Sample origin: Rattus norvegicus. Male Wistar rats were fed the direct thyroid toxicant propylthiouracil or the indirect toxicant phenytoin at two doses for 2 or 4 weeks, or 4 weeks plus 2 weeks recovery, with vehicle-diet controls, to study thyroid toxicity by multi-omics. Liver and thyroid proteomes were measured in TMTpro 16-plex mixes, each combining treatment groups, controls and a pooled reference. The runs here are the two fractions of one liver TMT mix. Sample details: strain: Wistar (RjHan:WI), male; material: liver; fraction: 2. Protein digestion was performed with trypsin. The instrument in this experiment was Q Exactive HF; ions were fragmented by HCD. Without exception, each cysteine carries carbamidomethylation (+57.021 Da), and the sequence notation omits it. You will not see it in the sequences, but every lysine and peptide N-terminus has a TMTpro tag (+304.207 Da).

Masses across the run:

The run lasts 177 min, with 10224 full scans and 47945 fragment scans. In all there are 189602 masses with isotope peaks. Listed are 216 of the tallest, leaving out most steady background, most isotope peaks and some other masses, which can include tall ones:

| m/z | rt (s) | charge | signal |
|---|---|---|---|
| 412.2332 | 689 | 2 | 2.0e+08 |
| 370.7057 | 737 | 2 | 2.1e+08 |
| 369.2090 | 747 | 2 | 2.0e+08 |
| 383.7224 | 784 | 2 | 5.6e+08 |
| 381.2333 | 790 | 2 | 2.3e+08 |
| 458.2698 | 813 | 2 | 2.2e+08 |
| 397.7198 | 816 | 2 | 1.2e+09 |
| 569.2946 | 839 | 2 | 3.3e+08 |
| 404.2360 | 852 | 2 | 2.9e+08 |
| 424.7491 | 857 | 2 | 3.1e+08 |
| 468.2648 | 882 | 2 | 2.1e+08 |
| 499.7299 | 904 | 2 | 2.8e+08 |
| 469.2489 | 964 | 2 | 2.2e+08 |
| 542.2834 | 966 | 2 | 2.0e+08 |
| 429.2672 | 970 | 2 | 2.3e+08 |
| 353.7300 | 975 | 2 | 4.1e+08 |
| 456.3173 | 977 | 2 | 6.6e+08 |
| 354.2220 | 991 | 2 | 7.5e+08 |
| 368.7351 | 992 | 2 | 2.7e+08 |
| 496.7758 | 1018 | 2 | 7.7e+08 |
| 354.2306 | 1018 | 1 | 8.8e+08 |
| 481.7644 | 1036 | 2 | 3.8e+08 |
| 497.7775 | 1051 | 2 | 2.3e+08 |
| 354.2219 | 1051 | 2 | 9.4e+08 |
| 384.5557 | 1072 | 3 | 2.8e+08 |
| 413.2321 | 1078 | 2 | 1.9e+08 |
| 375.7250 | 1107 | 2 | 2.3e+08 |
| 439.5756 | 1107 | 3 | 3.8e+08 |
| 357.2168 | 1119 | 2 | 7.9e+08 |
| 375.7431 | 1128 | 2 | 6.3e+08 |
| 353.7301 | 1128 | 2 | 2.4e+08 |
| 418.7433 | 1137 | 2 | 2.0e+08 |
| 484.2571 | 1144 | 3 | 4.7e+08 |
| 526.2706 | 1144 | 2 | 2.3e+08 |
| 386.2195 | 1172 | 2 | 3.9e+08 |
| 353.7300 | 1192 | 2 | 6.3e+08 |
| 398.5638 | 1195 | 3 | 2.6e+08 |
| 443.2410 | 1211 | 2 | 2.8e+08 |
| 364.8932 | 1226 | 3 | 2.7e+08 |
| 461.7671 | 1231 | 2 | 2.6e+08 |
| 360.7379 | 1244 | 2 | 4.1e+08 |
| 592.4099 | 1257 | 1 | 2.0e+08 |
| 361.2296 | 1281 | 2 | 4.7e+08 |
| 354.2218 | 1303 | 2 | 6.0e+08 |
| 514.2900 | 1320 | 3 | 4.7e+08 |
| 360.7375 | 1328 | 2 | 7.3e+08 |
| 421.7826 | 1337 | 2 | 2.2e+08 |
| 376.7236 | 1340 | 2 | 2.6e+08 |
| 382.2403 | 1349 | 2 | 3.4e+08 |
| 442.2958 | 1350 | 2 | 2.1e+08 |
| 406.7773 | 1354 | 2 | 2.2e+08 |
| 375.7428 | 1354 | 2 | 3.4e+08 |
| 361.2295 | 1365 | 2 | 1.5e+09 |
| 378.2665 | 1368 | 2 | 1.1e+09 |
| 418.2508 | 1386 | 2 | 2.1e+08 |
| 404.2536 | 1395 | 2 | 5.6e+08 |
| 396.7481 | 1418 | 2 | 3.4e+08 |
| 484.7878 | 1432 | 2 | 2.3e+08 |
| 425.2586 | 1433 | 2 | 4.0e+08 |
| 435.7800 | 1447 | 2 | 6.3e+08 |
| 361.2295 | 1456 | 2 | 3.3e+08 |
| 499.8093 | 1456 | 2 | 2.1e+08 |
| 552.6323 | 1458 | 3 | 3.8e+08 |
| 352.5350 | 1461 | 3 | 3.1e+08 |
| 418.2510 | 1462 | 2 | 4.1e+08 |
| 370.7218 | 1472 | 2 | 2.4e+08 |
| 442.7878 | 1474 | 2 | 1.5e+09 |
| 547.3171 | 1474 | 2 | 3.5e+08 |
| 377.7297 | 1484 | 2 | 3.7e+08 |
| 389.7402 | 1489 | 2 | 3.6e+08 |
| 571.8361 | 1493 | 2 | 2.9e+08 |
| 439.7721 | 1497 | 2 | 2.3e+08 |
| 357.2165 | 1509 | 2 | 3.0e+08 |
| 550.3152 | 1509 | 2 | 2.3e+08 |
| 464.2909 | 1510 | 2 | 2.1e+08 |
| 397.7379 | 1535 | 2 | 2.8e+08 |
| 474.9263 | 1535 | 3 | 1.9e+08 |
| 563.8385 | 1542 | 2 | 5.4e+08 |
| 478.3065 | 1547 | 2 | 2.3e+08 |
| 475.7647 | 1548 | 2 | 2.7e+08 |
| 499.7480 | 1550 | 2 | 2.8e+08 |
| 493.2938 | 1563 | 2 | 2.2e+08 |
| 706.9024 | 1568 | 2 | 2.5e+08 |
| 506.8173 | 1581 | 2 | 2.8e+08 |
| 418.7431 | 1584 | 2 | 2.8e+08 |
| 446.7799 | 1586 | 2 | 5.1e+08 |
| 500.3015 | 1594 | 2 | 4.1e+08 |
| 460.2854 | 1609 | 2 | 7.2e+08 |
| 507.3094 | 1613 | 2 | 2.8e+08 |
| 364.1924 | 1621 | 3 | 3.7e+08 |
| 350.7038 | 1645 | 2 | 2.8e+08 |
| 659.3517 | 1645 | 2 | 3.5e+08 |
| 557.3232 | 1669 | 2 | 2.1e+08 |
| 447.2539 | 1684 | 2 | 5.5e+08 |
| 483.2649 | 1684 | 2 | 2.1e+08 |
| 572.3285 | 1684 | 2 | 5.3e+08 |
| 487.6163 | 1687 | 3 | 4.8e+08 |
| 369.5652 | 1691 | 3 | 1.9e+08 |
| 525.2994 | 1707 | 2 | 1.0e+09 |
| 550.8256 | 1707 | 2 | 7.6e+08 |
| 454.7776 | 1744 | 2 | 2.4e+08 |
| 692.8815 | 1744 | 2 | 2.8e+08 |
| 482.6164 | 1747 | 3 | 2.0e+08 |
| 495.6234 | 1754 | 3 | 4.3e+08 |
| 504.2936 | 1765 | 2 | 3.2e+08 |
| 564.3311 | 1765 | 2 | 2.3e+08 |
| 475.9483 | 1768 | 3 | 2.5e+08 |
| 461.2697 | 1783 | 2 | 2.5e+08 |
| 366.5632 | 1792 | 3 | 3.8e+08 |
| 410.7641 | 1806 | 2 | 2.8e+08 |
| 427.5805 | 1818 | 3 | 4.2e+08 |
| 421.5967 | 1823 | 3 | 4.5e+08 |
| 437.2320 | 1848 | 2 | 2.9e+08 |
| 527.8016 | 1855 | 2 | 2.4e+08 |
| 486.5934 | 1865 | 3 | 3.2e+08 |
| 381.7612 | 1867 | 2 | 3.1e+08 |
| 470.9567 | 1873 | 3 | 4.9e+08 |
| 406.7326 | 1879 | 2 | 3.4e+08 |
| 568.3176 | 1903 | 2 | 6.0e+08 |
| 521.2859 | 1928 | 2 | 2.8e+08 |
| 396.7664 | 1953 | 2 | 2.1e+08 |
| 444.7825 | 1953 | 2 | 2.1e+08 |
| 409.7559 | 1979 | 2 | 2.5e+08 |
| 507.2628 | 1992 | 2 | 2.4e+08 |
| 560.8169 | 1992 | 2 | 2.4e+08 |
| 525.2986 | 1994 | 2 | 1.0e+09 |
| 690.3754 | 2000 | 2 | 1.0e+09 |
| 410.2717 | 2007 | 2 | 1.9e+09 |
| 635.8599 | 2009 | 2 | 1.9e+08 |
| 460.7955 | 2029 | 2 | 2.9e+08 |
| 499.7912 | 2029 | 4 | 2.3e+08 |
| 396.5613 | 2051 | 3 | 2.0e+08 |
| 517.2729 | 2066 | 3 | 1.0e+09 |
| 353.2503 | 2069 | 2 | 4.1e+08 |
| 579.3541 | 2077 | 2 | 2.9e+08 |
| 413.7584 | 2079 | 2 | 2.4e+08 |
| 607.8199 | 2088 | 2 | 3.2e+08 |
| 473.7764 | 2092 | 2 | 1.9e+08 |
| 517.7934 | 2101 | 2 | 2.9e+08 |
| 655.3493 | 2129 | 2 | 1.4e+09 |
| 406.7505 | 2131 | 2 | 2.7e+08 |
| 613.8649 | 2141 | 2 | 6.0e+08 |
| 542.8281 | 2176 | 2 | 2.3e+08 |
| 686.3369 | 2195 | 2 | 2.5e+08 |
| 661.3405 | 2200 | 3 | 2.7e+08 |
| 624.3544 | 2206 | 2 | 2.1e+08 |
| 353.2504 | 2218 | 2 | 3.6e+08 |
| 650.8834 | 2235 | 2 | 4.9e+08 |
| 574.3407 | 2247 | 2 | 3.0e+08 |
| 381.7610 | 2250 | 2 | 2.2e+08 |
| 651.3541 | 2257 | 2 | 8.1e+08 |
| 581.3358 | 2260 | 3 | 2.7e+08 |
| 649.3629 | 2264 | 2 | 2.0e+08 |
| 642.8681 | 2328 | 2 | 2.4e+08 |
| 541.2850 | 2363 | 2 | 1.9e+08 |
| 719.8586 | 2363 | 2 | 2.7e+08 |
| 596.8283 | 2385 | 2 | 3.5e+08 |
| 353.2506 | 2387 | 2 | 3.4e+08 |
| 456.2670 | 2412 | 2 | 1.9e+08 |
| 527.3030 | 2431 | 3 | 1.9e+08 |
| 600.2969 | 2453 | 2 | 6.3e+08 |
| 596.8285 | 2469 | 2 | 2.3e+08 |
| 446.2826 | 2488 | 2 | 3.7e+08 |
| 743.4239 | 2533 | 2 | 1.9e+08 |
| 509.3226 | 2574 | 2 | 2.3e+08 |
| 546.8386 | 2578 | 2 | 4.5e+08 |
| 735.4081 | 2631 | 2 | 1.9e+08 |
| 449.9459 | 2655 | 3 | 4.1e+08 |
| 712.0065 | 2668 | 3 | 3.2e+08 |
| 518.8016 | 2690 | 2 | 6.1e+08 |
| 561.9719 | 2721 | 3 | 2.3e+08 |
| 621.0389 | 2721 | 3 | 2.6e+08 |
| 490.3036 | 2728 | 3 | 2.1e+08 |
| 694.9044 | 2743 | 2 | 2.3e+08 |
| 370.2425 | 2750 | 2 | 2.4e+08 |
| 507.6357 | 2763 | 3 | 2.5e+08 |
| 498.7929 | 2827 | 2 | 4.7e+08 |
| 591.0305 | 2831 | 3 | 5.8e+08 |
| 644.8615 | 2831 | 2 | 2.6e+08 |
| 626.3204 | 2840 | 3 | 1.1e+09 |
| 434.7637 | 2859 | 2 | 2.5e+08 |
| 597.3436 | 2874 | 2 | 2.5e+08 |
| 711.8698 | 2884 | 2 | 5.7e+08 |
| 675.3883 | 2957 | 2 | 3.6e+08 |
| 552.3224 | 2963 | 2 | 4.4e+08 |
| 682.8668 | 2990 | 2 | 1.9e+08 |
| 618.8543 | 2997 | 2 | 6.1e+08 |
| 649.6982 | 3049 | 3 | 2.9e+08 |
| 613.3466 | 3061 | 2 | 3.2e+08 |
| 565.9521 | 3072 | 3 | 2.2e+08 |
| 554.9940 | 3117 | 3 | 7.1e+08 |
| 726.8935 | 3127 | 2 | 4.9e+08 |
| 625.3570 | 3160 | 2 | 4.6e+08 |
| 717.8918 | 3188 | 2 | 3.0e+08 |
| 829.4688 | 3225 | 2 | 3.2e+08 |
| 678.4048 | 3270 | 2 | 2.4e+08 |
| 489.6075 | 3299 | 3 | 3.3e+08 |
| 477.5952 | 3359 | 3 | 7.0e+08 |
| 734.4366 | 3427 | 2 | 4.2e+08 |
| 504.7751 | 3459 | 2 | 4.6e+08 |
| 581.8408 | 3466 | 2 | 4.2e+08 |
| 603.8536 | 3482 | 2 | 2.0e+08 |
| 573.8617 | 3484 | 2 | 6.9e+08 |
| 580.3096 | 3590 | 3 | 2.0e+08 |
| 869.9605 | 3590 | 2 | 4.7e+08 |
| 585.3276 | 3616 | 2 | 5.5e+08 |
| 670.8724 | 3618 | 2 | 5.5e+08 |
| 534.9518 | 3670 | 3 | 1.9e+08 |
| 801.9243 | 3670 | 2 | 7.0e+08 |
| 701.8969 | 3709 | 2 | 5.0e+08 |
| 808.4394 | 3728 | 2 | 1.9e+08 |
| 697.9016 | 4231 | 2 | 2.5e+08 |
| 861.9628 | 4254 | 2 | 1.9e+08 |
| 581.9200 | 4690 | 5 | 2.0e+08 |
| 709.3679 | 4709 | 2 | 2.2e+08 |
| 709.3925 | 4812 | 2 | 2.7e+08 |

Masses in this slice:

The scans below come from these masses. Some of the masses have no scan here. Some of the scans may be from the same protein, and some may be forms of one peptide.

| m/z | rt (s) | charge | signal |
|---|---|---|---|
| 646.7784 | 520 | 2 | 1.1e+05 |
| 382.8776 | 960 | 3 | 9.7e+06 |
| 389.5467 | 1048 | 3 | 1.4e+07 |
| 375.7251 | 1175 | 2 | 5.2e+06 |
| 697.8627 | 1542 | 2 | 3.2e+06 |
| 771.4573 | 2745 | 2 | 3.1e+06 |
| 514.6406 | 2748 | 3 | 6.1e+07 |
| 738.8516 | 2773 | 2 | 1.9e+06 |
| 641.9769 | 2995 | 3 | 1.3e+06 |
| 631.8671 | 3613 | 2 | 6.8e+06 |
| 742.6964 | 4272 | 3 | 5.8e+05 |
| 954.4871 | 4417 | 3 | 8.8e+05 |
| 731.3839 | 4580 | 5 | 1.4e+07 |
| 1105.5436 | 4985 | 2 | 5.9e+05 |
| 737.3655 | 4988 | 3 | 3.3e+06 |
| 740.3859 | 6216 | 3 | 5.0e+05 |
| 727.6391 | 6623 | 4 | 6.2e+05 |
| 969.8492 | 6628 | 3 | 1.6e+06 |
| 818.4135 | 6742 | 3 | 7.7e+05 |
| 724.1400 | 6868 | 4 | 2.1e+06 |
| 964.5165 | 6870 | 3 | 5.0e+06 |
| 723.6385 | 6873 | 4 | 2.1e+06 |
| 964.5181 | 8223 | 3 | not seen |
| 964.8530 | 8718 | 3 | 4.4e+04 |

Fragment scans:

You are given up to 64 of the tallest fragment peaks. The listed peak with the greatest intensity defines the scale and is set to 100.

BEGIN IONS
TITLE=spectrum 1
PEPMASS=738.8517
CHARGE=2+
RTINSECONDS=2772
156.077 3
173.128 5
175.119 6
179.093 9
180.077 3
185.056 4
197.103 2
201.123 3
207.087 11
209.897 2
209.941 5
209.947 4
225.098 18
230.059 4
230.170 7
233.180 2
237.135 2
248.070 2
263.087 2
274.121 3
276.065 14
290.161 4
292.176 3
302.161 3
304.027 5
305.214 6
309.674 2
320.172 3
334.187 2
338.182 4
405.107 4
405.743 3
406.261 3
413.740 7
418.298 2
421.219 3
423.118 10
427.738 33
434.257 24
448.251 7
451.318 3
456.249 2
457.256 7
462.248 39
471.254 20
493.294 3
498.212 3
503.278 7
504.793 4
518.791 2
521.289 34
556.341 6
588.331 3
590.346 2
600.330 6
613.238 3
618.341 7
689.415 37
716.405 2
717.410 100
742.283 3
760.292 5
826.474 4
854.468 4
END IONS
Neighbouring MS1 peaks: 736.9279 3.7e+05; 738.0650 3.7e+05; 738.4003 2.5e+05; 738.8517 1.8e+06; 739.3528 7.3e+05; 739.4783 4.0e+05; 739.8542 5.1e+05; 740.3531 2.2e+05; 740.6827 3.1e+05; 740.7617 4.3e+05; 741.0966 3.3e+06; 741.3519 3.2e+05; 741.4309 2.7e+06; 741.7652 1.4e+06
Plausible peptides:
1) ESPVHSICDE (high, 99%)
Ions assigned: 263.087 (y2 +DE); 423.118 (y3 +C); 760.292 (y6 +HSI); 434.257 (b1 +E); 521.289 (b2 +S); 618.341 (b3 +P); 717.410 (b4 +V); 854.468 (b5 +H); 427.738 (b5++); 471.254 (b6++ +S); 405.107 (y3-H2O); 742.283 (y6-H2O); 503.278 (b2-H2O); 600.330 (b3-H2O); 462.248 (b6-H2O++); 518.791 (b7-H2O++); 406.261 (a1); 493.294 (a2); 590.346 (a3); 689.415 (a4); 826.474 (a5); 173.128 (internal-SI-CO); 197.103 (internal-HS-CO); 201.123 (internal-SI); 207.087 (internal-HS-H2O); 225.098 (internal-HS); 237.135 (internal-VH); 248.070 (internal-CD-CO); 274.121 (internal-IC); 276.065 (internal-CD); 320.172 (internal-HSI-H2O); 334.187 (internal-PVH); 338.182 (internal-HSI); 421.219 (internal-SPVH); 498.212 (internal-HSIC); 305.214 (whole tag)

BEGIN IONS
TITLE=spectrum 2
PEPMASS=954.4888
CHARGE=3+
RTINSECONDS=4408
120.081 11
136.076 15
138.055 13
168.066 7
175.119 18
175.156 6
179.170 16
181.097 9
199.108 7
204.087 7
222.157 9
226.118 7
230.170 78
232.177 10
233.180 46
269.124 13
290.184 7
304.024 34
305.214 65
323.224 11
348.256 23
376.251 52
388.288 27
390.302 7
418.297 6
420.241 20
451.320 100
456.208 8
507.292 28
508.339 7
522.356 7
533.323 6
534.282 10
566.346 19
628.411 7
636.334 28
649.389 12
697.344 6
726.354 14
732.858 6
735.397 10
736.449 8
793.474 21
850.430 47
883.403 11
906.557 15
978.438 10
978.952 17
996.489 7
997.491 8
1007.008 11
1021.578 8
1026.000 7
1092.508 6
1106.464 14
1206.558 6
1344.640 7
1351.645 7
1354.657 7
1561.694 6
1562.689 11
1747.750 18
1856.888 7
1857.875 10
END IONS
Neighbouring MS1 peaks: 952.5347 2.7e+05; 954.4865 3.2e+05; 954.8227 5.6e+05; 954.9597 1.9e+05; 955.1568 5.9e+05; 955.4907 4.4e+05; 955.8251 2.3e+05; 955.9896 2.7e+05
Plausible peptides:
1) AMEVDERPTEQYSDIGGLDK (high, 99%)
Ions assigned: 451.320 (y1 +K); 566.346 (y2 +D); 736.449 (y4 +GL); 793.474 (y5 +G); 906.557 (y6 +I); 1021.578 (y7 +D); 376.251 (b1 +A); 507.292 (b2 +M); 636.334 (b3 +E); 735.397 (b4 +V); 850.430 (b5 +D); 348.256 (a1); 456.208 (internal-PTEQ); 136.076 (imm(Y)); 305.214 (whole tag)

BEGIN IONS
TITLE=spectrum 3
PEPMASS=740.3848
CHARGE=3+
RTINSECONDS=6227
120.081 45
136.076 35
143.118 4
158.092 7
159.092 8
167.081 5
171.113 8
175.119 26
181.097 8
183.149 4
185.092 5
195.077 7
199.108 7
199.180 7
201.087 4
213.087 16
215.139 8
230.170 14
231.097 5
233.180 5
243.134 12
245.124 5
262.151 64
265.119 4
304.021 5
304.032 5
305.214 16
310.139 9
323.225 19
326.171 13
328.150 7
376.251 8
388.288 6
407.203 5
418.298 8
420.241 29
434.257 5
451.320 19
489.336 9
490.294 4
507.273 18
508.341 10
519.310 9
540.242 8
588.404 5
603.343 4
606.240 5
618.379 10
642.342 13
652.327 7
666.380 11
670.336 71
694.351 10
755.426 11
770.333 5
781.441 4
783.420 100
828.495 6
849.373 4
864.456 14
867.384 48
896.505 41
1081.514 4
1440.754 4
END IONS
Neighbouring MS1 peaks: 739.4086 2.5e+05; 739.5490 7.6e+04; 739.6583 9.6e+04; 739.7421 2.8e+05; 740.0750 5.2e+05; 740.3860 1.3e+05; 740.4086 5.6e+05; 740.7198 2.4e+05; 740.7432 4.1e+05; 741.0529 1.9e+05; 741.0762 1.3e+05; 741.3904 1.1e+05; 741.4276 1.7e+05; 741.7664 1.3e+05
Plausible peptides:
1) DSYLILETLPTEYDSR (high, 99%)
Ions assigned: 175.119 (y1 +R); 262.151 (y2 +S); 540.242 (y4 +YD); 770.333 (y6 +TE); 867.384 (y7 +P); 1081.514 (y9 +TL); 420.241 (b1 +D); 507.273 (b2 +S); 670.336 (b3 +Y); 783.420 (b4 +L); 896.505 (b5 +I); 158.092 (y1-NH3); 245.124 (y2-NH3); 849.373 (y7-H2O); 652.327 (b3-H2O); 642.342 (a3); 755.426 (a4); 171.113 (internal-PT-CO); 181.097 (internal-PT-H2O); 199.108 (internal-PT); 213.087 (internal-ET-H2O); 215.139 (internal-TL); 231.097 (internal-ET); 243.134 (internal-LE); 310.139 (internal-PTE-H2O); 328.150 (internal-PTE); 606.240 (internal-PTEYD); 136.076 (imm(Y)); 305.214 (whole tag)

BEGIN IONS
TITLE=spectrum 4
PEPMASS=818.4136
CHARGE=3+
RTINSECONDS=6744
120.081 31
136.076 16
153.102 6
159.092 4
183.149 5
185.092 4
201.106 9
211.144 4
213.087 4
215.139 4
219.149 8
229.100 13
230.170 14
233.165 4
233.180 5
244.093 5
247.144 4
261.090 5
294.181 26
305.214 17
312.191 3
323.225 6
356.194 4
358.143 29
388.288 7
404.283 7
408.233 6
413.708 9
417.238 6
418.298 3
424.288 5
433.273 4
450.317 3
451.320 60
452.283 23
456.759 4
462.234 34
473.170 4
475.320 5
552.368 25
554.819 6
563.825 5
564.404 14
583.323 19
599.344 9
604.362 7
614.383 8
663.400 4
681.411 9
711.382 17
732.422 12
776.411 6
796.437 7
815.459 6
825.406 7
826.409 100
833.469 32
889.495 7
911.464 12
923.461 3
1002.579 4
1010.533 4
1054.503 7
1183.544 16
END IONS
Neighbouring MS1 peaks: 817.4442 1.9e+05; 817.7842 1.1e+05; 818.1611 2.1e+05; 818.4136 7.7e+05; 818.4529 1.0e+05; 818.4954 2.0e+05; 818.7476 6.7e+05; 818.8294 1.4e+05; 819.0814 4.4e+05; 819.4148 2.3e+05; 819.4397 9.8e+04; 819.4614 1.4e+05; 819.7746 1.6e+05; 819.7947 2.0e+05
Plausible peptides:
1) FMQDPMEIFVDDETK (high, 99%)
Ions assigned: 451.320 (y1 +K); 552.368 (y2 +T); 681.411 (y3 +E); 796.437 (y4 +D); 911.464 (y5 +D); 1010.533 (y6 +V); 452.283 (b1 +F); 583.323 (b2 +M); 711.382 (b3 +Q); 826.409 (b4 +D); 923.461 (b5 +P); 1054.503 (b6 +M); 1183.544 (b7 +E); 663.400 (y3-H2O); 424.288 (a1); 185.092 (internal-DP-CO); 201.106 (internal-PM-CO); 213.087 (internal-DP); 219.149 (internal-FV-CO); 229.100 (internal-PM); 244.093 (internal-QD); 247.144 (internal-FV); 261.090 (internal-ME); 358.143 (internal-PME); 473.170 (internal-DPME); 120.081 (imm(F)); 305.214 (whole tag)

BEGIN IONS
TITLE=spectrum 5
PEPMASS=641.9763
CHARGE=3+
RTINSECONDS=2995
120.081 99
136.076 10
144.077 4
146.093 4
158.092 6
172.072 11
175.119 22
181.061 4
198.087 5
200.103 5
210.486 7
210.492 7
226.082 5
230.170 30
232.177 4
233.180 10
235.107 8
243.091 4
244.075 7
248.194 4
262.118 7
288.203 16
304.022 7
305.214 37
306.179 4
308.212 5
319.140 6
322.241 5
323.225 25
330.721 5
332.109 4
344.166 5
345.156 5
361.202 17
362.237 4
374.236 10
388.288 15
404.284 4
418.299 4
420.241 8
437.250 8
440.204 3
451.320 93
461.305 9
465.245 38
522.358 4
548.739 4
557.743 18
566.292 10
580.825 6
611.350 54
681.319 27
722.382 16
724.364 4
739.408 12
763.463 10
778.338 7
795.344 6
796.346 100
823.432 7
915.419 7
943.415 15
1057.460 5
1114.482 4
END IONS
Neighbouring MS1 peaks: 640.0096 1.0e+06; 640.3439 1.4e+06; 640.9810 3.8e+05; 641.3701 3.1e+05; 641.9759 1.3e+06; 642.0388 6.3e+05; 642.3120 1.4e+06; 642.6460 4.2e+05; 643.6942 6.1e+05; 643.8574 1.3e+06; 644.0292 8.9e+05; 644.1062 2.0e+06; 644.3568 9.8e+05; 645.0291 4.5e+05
Plausible peptides:
1) CTDDFNGAQCK (high, 99%)
Ions assigned: 451.320 (y1 +K); 611.350 (y2 +C); 306.179 (y2++); 739.408 (y3 +Q); 465.245 (b1 +C); 566.292 (b2 +T); 681.319 (b3 +D); 796.346 (b4 +D); 943.415 (b5 +F); 1057.460 (b6 +N); 1114.482 (b7 +G); 722.382 (y3-NH3); 778.338 (b4-H2O); 437.250 (a1); 915.419 (a5); 144.077 (internal-NG-CO); 172.072 (internal-NG); 200.103 (internal-AQ); 262.118 (internal-FN); 319.140 (internal-FNG); 332.109 (internal-TDD); 120.081 (imm(F)); 305.214 (whole tag)

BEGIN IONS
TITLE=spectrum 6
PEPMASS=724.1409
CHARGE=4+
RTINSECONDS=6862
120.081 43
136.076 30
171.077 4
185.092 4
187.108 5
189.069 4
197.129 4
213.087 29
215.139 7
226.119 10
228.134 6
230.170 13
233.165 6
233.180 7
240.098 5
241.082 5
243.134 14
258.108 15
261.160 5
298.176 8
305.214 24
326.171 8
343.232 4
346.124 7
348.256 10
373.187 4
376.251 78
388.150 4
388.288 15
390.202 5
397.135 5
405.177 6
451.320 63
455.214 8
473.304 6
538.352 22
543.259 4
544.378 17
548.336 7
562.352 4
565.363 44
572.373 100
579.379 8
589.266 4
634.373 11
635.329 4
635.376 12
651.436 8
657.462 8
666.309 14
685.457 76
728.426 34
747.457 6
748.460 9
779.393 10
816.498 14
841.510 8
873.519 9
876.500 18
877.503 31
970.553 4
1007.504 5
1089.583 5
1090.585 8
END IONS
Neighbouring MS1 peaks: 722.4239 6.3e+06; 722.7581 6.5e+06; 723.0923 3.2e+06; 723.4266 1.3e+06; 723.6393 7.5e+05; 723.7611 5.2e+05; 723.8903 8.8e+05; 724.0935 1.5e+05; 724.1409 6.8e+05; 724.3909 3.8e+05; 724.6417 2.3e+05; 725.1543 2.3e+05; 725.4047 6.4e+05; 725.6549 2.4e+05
Plausible peptides:
1) APVIMGSTEDVQEFLEIYNK picked at isotope +2 (high, 99%)
Ions assigned: 451.320 (y1 +K); 565.363 (y2 +N); 728.426 (y3 +Y); 841.510 (y4 +I); 970.553 (y5 +E); 376.251 (b1 +A); 473.304 (b2 +P); 572.373 (b3 +V); 685.457 (b4 +I); 816.498 (b5 +M); 873.519 (b6 +G); 548.336 (y2-NH3); 348.256 (a1); 544.378 (a3); 657.462 (a4); 189.069 (internal-MG); 197.129 (internal-PV); 215.139 (internal-LE-CO); 228.134 (internal-VQ); 233.165 (internal-FL-CO); 240.098 (internal-QE-H2O); 243.134 (internal-LE); 258.108 (internal-QE); 261.160 (internal-FL); 346.124 (internal-TED); 390.202 (internal-EFL); 405.177 (internal-QEF); 120.081 (imm(F)); 136.076 (imm(Y)); 305.214 (whole tag)

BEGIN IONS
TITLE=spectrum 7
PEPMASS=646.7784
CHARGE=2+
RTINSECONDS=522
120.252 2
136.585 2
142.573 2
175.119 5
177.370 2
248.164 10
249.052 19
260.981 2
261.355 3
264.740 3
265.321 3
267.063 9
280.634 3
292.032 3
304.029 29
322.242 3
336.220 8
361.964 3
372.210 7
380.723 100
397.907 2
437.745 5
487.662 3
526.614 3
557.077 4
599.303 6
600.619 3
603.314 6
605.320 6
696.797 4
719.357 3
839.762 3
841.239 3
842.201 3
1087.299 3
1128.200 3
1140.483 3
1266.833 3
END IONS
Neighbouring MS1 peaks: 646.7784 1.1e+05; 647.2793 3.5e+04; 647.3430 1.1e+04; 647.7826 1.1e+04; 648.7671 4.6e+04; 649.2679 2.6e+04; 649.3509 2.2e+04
Plausible peptides: no reliable match

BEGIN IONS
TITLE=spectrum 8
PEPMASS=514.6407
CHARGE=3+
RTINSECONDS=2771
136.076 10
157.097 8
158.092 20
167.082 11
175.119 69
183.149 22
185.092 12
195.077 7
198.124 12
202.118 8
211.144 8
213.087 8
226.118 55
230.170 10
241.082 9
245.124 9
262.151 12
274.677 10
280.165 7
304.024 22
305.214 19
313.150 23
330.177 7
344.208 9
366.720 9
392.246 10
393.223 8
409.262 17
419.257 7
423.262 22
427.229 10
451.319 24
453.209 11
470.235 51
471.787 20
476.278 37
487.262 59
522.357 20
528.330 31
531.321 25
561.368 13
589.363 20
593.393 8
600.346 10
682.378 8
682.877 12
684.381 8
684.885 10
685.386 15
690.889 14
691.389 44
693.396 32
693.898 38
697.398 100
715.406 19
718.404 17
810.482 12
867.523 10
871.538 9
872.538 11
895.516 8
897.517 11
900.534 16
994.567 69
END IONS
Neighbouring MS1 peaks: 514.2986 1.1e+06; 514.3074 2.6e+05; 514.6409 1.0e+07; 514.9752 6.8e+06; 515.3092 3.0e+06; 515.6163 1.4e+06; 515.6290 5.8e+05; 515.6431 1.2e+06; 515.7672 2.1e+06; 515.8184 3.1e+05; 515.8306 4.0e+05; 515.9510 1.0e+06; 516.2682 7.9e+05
Plausible peptides:
1) SRPSLPLPQSR (high, 99%)
Ions assigned: 175.119 (y1 +R); 262.151 (y2 +S); 487.262 (y4 +PQ); 600.346 (y5 +L); 697.398 (y6 +P); 810.482 (y7 +L); 897.517 (y8 +S); 994.567 (y9 +P); 392.246 (b1 +S); 274.677 (b2++ +R); 366.720 (b4++ +PS); 423.262 (b5++ +L); 471.787 (b6++ +P); 528.330 (b7++ +L); 158.092 (y1-NH3); 245.124 (y2-NH3); 470.235 (y4-NH3); 531.321 (b2-NH3); 715.406 (b4-NH3); 157.097 (internal-PS-CO); 167.082 (internal-PS-H2O); 183.149 (internal-LP-CO); 185.092 (internal-PS); 198.124 (internal-PQ-CO); 211.144 (internal-LP); 226.118 (internal-PQ); 313.150 (internal-PQS); 305.214 (whole tag)

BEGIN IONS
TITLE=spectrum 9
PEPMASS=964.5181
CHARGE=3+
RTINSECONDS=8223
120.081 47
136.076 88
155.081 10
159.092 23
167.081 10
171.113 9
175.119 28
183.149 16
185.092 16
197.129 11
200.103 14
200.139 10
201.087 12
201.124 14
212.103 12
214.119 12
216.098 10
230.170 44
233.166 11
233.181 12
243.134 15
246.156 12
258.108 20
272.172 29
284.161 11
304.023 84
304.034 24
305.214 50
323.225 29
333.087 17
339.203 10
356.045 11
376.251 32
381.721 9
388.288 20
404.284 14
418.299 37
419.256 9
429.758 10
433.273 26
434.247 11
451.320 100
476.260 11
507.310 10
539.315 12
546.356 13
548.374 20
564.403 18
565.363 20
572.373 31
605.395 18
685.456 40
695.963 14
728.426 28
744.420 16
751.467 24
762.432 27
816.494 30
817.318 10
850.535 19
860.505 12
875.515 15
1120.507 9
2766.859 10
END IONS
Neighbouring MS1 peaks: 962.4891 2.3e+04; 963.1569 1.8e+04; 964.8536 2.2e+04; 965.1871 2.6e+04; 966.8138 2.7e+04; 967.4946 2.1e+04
Plausible peptides:
1) APVIMGSTEDVQEFLEIYNK (fairly high, 90%)
Ions assigned: 451.320 (y1 +K); 565.363 (y2 +N); 728.426 (y3 +Y); 376.251 (b1 +A); 572.373 (b3 +PV); 685.456 (b4 +I); 816.494 (b5 +M); 120.081 (imm(F)); 136.076 (imm(Y)); 305.214 (whole tag)

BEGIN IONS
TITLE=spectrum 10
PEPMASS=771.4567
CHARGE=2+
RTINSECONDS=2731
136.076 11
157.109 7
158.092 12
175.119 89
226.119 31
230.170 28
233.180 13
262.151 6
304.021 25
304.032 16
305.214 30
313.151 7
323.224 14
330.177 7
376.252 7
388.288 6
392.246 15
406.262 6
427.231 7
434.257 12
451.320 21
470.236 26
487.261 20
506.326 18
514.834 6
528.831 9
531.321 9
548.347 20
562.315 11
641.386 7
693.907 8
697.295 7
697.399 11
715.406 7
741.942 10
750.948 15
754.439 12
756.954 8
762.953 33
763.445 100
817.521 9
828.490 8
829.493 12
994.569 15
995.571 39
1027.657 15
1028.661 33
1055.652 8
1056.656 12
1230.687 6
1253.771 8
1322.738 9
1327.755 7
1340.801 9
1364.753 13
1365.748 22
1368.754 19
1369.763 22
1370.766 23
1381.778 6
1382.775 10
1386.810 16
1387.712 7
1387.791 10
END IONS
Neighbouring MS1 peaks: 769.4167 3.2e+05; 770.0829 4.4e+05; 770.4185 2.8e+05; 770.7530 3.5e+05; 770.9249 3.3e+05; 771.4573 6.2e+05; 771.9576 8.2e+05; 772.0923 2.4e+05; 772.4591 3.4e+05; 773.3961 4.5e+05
The same neutral mass as scan 8, in a different charge state. Shared peaks include scan 8's b1, y1, y2, y4, y6 and y9.
Plausible peptides:
1) SRPSLPLPQSR (high, 99%)
Ions assigned: 175.119 (y1 +R); 262.151 (y2 +S); 487.261 (y4 +PQ); 697.399 (y6 +PL); 994.569 (y9 +PSL); 392.246 (b1 +S); 548.347 (b2 +R); 1055.652 (b7); 157.109 (y1-H2O); 158.092 (y1-NH3); 470.236 (y4-NH3); 531.321 (b2-NH3); 715.406 (b4-NH3); 828.490 (b5-NH3); 1027.657 (a7); 313.151 (internal-PQS); 305.214 (whole tag)

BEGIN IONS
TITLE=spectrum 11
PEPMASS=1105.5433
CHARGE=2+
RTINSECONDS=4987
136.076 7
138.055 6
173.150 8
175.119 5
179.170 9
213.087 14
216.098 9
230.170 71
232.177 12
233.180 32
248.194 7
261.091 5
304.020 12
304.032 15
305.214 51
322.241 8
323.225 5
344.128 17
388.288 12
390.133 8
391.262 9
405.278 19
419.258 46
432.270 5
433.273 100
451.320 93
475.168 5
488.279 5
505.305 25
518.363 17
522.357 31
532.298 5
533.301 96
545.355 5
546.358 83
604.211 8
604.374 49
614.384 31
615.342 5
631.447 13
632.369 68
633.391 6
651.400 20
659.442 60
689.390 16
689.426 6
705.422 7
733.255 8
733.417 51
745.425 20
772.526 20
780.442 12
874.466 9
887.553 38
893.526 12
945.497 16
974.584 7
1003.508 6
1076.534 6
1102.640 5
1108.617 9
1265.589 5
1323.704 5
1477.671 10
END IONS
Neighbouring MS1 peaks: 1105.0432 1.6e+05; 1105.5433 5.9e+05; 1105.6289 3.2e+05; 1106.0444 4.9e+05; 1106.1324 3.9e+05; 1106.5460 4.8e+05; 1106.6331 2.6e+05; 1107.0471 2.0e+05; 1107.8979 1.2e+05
Plausible peptides:
1) NNVTPDMMEEMYK (high, 99%)
Ions assigned: 451.320 (y1 +K); 614.384 (y2 +Y); 745.425 (y3 +M); 874.466 (y4 +E); 1003.508 (y5 +E); 1265.589 (y7 +MM); 1477.671 (y9 +PD); 419.258 (b1 +N); 533.301 (b2 +N); 632.369 (b3 +V); 733.417 (b4 +T); 945.497 (b6 +PD); 1076.534 (b7 +M); 615.342 (b3-NH3); 391.262 (a1); 505.305 (a2); 604.374 (a3); 705.422 (a4); 344.128 (internal-PDM); 390.133 (internal-MEE); 475.168 (internal-PDMM); 604.211 (internal-PDMME); 733.255 (internal-PDMMEE); 136.076 (imm(Y)); 305.214 (whole tag)
Further peaks fit a co-eluting peptide: QLLLDSQSQLEEAK (2+, m/z 1105.63): 522.357 (y2); 546.358 (b2); 651.400 (y3); 659.442 (b3); 772.526 (b4); 780.442 (y4); 887.553 (b5); 893.526 (y5); 974.584 (b6); 1102.640 (b7); 1108.617 (y7); 1323.704 (y9)

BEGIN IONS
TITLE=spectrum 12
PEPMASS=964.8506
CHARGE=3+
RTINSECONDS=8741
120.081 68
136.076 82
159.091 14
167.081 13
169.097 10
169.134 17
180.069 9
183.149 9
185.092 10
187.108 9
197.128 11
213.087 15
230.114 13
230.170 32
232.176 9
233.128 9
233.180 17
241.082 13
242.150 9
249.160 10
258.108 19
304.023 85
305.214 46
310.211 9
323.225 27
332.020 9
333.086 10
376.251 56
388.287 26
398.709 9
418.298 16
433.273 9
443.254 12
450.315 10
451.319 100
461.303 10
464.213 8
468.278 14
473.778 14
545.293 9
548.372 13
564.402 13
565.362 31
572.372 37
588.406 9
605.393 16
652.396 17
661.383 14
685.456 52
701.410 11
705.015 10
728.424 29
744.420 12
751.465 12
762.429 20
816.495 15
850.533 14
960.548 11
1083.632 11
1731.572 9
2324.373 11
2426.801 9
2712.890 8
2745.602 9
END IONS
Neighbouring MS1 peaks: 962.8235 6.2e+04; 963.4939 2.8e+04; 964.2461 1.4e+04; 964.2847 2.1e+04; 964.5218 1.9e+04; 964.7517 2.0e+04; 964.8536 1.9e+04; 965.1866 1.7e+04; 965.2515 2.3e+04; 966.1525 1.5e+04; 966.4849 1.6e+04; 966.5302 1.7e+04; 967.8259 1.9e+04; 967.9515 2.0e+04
Plausible peptides:
1) APVIMGSTEDVQEFLEIYNK picked at isotope +1 (high, 98%)
Ions assigned: 451.319 (y1 +K); 565.362 (y2 +N); 728.424 (y3 +Y); 1083.632 (y6 +LEI); 376.251 (b1 +A); 572.372 (b3 +PV); 685.456 (b4 +I); 816.495 (b5 +M); 960.548 (b7 +GS); 310.211 (internal-PVI); 120.081 (imm(F)); 136.076 (imm(Y)); 305.214 (whole tag)

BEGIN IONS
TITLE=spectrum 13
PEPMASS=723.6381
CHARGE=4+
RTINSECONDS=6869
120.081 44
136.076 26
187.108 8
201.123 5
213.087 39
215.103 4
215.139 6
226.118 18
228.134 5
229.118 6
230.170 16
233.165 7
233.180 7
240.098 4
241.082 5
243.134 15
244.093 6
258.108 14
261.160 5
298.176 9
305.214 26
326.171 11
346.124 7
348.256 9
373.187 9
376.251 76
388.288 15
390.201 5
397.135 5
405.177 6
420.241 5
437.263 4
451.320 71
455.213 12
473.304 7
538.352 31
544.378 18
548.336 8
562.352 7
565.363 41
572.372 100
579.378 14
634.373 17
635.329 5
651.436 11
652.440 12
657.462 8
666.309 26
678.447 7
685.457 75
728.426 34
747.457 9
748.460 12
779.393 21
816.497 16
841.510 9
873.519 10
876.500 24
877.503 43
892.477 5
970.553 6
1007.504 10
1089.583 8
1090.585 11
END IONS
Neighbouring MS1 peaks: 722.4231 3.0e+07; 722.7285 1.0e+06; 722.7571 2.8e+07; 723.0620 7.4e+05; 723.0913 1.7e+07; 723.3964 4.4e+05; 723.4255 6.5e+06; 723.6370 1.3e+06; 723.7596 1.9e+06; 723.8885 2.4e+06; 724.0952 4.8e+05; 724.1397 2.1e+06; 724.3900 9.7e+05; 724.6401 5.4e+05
Same neutral mass as scan 9, at another charge, but 23 min earlier. Shared peaks include scan 9's b1, b3, b4, b5, y1, y2 and y3.
Plausible peptides:
1) APVIMGSTEDVQEFLEIYNK (high, 99%)
Ions assigned: 451.320 (y1 +K); 565.363 (y2 +N); 728.426 (y3 +Y); 841.510 (y4 +I); 970.553 (y5 +E); 376.251 (b1 +A); 473.304 (b2 +P); 572.372 (b3 +V); 685.457 (b4 +I); 816.497 (b5 +M); 873.519 (b6 +G); 548.336 (y2-NH3); 348.256 (a1); 544.378 (a3); 657.462 (a4); 187.108 (internal-DV-CO); 215.103 (internal-DV); 215.139 (internal-LE-CO); 228.134 (internal-VQ); 233.165 (internal-FL-CO); 240.098 (internal-QE-H2O); 243.134 (internal-LE); 258.108 (internal-QE); 261.160 (internal-FL); 346.124 (internal-TED); 390.201 (internal-EFL); 405.177 (internal-QEF); 120.081 (imm(F)); 136.076 (imm(Y)); 305.214 (whole tag)
Further peaks fit a co-eluting peptide: TIDIEPDIEALLSK (3+, m/z 722.43): 538.352 (y2); 634.373 (b3); 651.436 (y3); 747.457 (b4); 876.500 (b5)

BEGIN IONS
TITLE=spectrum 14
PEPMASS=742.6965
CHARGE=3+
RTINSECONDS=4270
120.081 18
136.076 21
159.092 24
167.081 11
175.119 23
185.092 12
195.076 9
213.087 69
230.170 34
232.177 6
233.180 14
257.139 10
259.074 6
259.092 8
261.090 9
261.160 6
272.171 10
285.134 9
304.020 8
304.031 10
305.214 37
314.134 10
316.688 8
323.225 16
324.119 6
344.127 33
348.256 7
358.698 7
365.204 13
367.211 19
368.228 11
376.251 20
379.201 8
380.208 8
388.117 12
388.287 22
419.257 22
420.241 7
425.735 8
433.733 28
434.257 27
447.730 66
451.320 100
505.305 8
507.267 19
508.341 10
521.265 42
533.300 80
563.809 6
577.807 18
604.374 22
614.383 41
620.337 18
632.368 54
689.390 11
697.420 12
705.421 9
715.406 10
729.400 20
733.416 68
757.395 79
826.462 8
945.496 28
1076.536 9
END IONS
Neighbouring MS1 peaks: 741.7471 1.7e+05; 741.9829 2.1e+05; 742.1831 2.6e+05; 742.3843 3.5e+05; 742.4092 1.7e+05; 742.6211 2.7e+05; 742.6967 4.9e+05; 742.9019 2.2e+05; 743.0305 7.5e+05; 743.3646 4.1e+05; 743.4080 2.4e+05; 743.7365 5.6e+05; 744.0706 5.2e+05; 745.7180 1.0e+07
Compared with scan 11, this peptide measures about 16.00 Da heavier. Shared peaks include scan 11's b1, b2, b3, b4, b6, b7, y1 and y2.
Plausible peptides:
1) NNVTPDMM[Oxidation]EEMYK (low, 55%)
2) NNVTPDMMEEM[Oxidation]YK (low, 40%)
Same sequence; the site is what is uncertain.
Ions assigned, assuming the first: 451.320 (y1 +K); 614.383 (y2 +Y); 419.257 (b1 +N); 533.300 (b2 +N); 632.368 (b3 +V); 733.416 (b4 +T); 945.496 (b6 +PD); 1076.536 (b7 +M); 715.406 (b4-H2O); 505.305 (a2); 604.374 (a3); 705.421 (a4); 314.134 (internal-TPD); 344.127 (internal-PDM); 136.076 (imm(Y)); 305.214 (whole tag)

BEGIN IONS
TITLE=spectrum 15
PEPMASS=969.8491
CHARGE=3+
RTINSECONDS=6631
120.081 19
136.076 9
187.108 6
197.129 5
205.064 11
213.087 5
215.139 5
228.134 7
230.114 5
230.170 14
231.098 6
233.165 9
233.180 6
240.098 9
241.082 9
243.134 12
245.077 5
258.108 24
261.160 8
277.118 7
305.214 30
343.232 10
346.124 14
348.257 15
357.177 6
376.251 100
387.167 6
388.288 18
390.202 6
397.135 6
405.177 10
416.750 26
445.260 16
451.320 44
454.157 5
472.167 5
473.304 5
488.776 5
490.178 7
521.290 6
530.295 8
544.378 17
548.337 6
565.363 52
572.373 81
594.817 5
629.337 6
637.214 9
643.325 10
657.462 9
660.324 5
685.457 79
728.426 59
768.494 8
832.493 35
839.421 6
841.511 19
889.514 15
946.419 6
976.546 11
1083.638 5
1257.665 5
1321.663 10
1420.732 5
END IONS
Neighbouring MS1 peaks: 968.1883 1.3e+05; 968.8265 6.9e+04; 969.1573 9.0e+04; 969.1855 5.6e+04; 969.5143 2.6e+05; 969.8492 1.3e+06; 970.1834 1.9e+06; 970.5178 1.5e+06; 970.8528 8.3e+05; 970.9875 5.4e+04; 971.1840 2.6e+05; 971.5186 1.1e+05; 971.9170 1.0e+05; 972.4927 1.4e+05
Against scan 9, this peptide measures about 15.99 Da heavier. The peaks in common include that scan's b1, b3, b4, y1, y2 and y3. Shifted by that mass: scan 9's b5 to 832.493.
Plausible peptides:
1) APVIM[Oxidation]GSTEDVQEFLEIYNK (high, 99%)
Ions assigned: 451.320 (y1 +K); 565.363 (y2 +N); 728.426 (y3 +Y); 841.511 (y4 +I); 1083.638 (y6 +LE); 376.251 (b1 +A); 473.304 (b2 +P); 572.373 (b3 +V); 685.457 (b4 +I); 832.493 (b5 +M[Oxidation]); 889.514 (b6 +G); 976.546 (b7 +S); 1321.663 (b10 +TED); 1420.732 (b11 +V); 548.337 (y2-NH3); 768.494 (b5-CH4SO); 1257.665 (b10-CH4SO); 348.257 (a1); 544.378 (a3); 657.462 (a4); 197.129 (internal-PV); 205.064 (internal-M[Oxidation]G); 213.087 (internal-TE-H2O); 215.139 (internal-LE-CO); 228.134 (internal-VQ); 230.114 (internal-QE-CO); 231.098 (internal-TE); 233.165 (internal-FL-CO); 240.098 (internal-QE-H2O); 243.134 (internal-LE); 245.077 (internal-ED); 258.108 (internal-QE); 261.160 (internal-FL); 277.118 (internal-EF); 346.124 (internal-TED); 357.177 (internal-VQE); 387.167 (internal-QEF-H2O); 390.202 (internal-EFL); 405.177 (internal-QEF); 120.081 (imm(F)); 136.076 (imm(Y)); 305.214 (whole tag)

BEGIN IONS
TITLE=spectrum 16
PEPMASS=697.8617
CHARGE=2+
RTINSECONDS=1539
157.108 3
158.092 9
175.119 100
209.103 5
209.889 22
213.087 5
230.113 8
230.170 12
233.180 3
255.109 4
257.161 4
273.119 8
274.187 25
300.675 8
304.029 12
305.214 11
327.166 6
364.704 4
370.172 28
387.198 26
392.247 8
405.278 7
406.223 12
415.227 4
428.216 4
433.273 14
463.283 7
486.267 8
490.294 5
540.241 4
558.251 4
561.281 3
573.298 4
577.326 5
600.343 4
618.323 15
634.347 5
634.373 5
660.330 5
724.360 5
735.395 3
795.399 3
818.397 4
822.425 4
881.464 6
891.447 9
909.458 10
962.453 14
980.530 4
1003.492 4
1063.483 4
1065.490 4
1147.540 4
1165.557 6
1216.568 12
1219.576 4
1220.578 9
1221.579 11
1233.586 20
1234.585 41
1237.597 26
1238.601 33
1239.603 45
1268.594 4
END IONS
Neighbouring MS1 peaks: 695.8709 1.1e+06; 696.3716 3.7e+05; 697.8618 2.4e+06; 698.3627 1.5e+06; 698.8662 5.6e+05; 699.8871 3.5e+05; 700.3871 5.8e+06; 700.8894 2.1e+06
Plausible peptides:
1) QGSGTSSVPDR (high, 99%)
Ions assigned: 175.119 (y1 +R); 387.198 (y3 +PD); 486.267 (y4 +V); 573.298 (y5 +S); 660.330 (y6 +S); 818.397 (y8 +GT); 962.453 (y10 +GS); 433.273 (b1 +Q); 490.294 (b2 +G); 577.326 (b3 +S); 634.347 (b4 +G); 735.395 (b5 +T); 822.425 (b6 +S); 909.458 (b7 +S); 157.108 (y1-H2O); 158.092 (y1-NH3); 273.119 (y2-NH3); 370.172 (y3-NH3); 891.447 (b7-H2O); 405.278 (a1); 881.464 (a7); 305.214 (whole tag)

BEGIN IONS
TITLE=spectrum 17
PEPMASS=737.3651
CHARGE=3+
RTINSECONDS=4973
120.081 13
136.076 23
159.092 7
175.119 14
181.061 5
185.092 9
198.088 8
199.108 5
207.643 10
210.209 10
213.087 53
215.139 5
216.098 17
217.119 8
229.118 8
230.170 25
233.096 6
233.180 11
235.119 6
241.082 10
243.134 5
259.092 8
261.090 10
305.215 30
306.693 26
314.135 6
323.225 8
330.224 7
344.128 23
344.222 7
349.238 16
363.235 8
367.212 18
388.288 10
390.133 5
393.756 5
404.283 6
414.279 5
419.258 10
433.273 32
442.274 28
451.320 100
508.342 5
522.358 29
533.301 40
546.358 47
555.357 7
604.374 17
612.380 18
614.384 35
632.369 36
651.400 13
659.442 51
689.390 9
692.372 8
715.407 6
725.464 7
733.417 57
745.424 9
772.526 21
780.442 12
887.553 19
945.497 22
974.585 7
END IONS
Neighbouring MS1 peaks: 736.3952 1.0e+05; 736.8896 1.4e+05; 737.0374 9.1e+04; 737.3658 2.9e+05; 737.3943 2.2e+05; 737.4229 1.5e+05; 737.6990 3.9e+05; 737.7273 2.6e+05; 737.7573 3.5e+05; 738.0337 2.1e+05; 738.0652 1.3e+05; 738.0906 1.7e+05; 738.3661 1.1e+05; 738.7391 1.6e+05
Same neutral mass as scan 11, in a different charge state and at about the same time. Shared peaks include that scan's b1, b2, b3, b4, b6, y1, y2 and y3.
Plausible peptides:
1) NNVTPDMMEEMYK (high, 99%)
Ions assigned: 451.320 (y1 +K); 614.384 (y2 +Y); 745.424 (y3 +M); 419.258 (b1 +N); 533.301 (b2 +N); 632.369 (b3 +V); 733.417 (b4 +T); 945.497 (b6 +PD); 715.407 (b4-H2O); 604.374 (a3); 314.135 (internal-TPD); 344.128 (internal-PDM); 390.133 (internal-MEE); 136.076 (imm(Y)); 305.215 (whole tag)
Further peaks fit a co-eluting peptide: QLLLDSQSQLEEAK (3+, m/z 737.42): 522.358 (y2); 546.358 (b2); 651.400 (y3); 659.442 (b3); 772.526 (b4); 780.442 (y4); 887.553 (b5); 974.585 (b6)

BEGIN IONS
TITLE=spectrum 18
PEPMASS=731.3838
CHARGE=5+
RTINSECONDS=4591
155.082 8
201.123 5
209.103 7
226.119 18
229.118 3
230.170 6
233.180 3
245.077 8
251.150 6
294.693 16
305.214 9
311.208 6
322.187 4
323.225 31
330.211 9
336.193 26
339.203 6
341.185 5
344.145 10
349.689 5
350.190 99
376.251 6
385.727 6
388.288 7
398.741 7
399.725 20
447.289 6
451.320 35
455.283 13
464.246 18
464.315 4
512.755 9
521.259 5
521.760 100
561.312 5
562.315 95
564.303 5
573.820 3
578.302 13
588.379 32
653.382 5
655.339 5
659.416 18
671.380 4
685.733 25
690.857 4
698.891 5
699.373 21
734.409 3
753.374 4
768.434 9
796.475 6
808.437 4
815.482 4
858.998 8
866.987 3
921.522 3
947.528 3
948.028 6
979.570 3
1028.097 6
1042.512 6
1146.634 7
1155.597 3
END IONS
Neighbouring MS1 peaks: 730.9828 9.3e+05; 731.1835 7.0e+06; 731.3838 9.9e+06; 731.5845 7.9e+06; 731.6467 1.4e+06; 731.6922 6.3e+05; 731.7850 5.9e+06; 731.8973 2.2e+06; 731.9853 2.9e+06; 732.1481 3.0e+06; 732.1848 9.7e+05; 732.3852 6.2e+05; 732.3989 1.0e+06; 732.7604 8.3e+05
Plausible peptides: not identified

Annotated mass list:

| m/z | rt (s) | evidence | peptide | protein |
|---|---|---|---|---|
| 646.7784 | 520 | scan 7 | unassigned | - |
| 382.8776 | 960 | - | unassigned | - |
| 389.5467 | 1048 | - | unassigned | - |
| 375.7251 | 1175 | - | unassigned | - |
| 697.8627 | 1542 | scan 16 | QGSGTSSVPDR | Slco2a1 |
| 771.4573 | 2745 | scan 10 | SRPSLPLPQSR | Fbp1 |
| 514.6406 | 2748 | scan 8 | SRPSLPLPQSR | Fbp1 |
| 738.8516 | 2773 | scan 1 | ESPVHSICDE | Fbp1 |
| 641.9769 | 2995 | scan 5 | CTDDFNGAQCK | Psmc3 |
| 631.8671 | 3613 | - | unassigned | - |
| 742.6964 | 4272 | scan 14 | NNVTPDMM[Oxidation]EEMYK (site uncertain) | Rpl5 |
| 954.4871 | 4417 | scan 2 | AMEVDERPTEQYSDIGGLDK | Psmc3 |
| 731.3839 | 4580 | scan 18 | unassigned | - |
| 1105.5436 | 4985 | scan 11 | NNVTPDMMEEMYK | Rpl5 |
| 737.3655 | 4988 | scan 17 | NNVTPDMMEEMYK | Rpl5 |
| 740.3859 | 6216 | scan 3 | DSYLILETLPTEYDSR | Psmc3 |
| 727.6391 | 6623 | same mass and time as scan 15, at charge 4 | APVIM[Oxidation]GSTEDVQEFLEIYNK | Fbp1 |
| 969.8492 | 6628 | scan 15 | APVIM[Oxidation]GSTEDVQEFLEIYNK | Fbp1 |
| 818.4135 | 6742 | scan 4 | FMQDPMEIFVDDETK | Ddx39b |
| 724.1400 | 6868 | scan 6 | APVIMGSTEDVQEFLEIYNK picked at isotope +2 | Fbp1 |
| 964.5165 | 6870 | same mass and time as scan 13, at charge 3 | APVIMGSTEDVQEFLEIYNK | Fbp1 |
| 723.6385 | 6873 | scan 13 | APVIMGSTEDVQEFLEIYNK | Fbp1 |
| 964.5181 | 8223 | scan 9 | APVIMGSTEDVQEFLEIYNK | Fbp1 |
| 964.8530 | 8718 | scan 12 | APVIMGSTEDVQEFLEIYNK picked at isotope +1 | Fbp1 |

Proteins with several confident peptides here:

- Scans 1, 6, 8, 9, 10, 12, 13 and 15: 3 peptides of Fructose-1,6-bisphosphatase 1 (Fbp1, P19112). These scans cover residues 315-334, 339-349 and 352-361 of its 363 residues.
- Scans 2, 3 and 5: 3 peptides of 26S proteasome regulatory subunit 6A (Psmc3, Q63569). These scans cover residues 156-171, 174-193 and 387-397 of its 439 residues.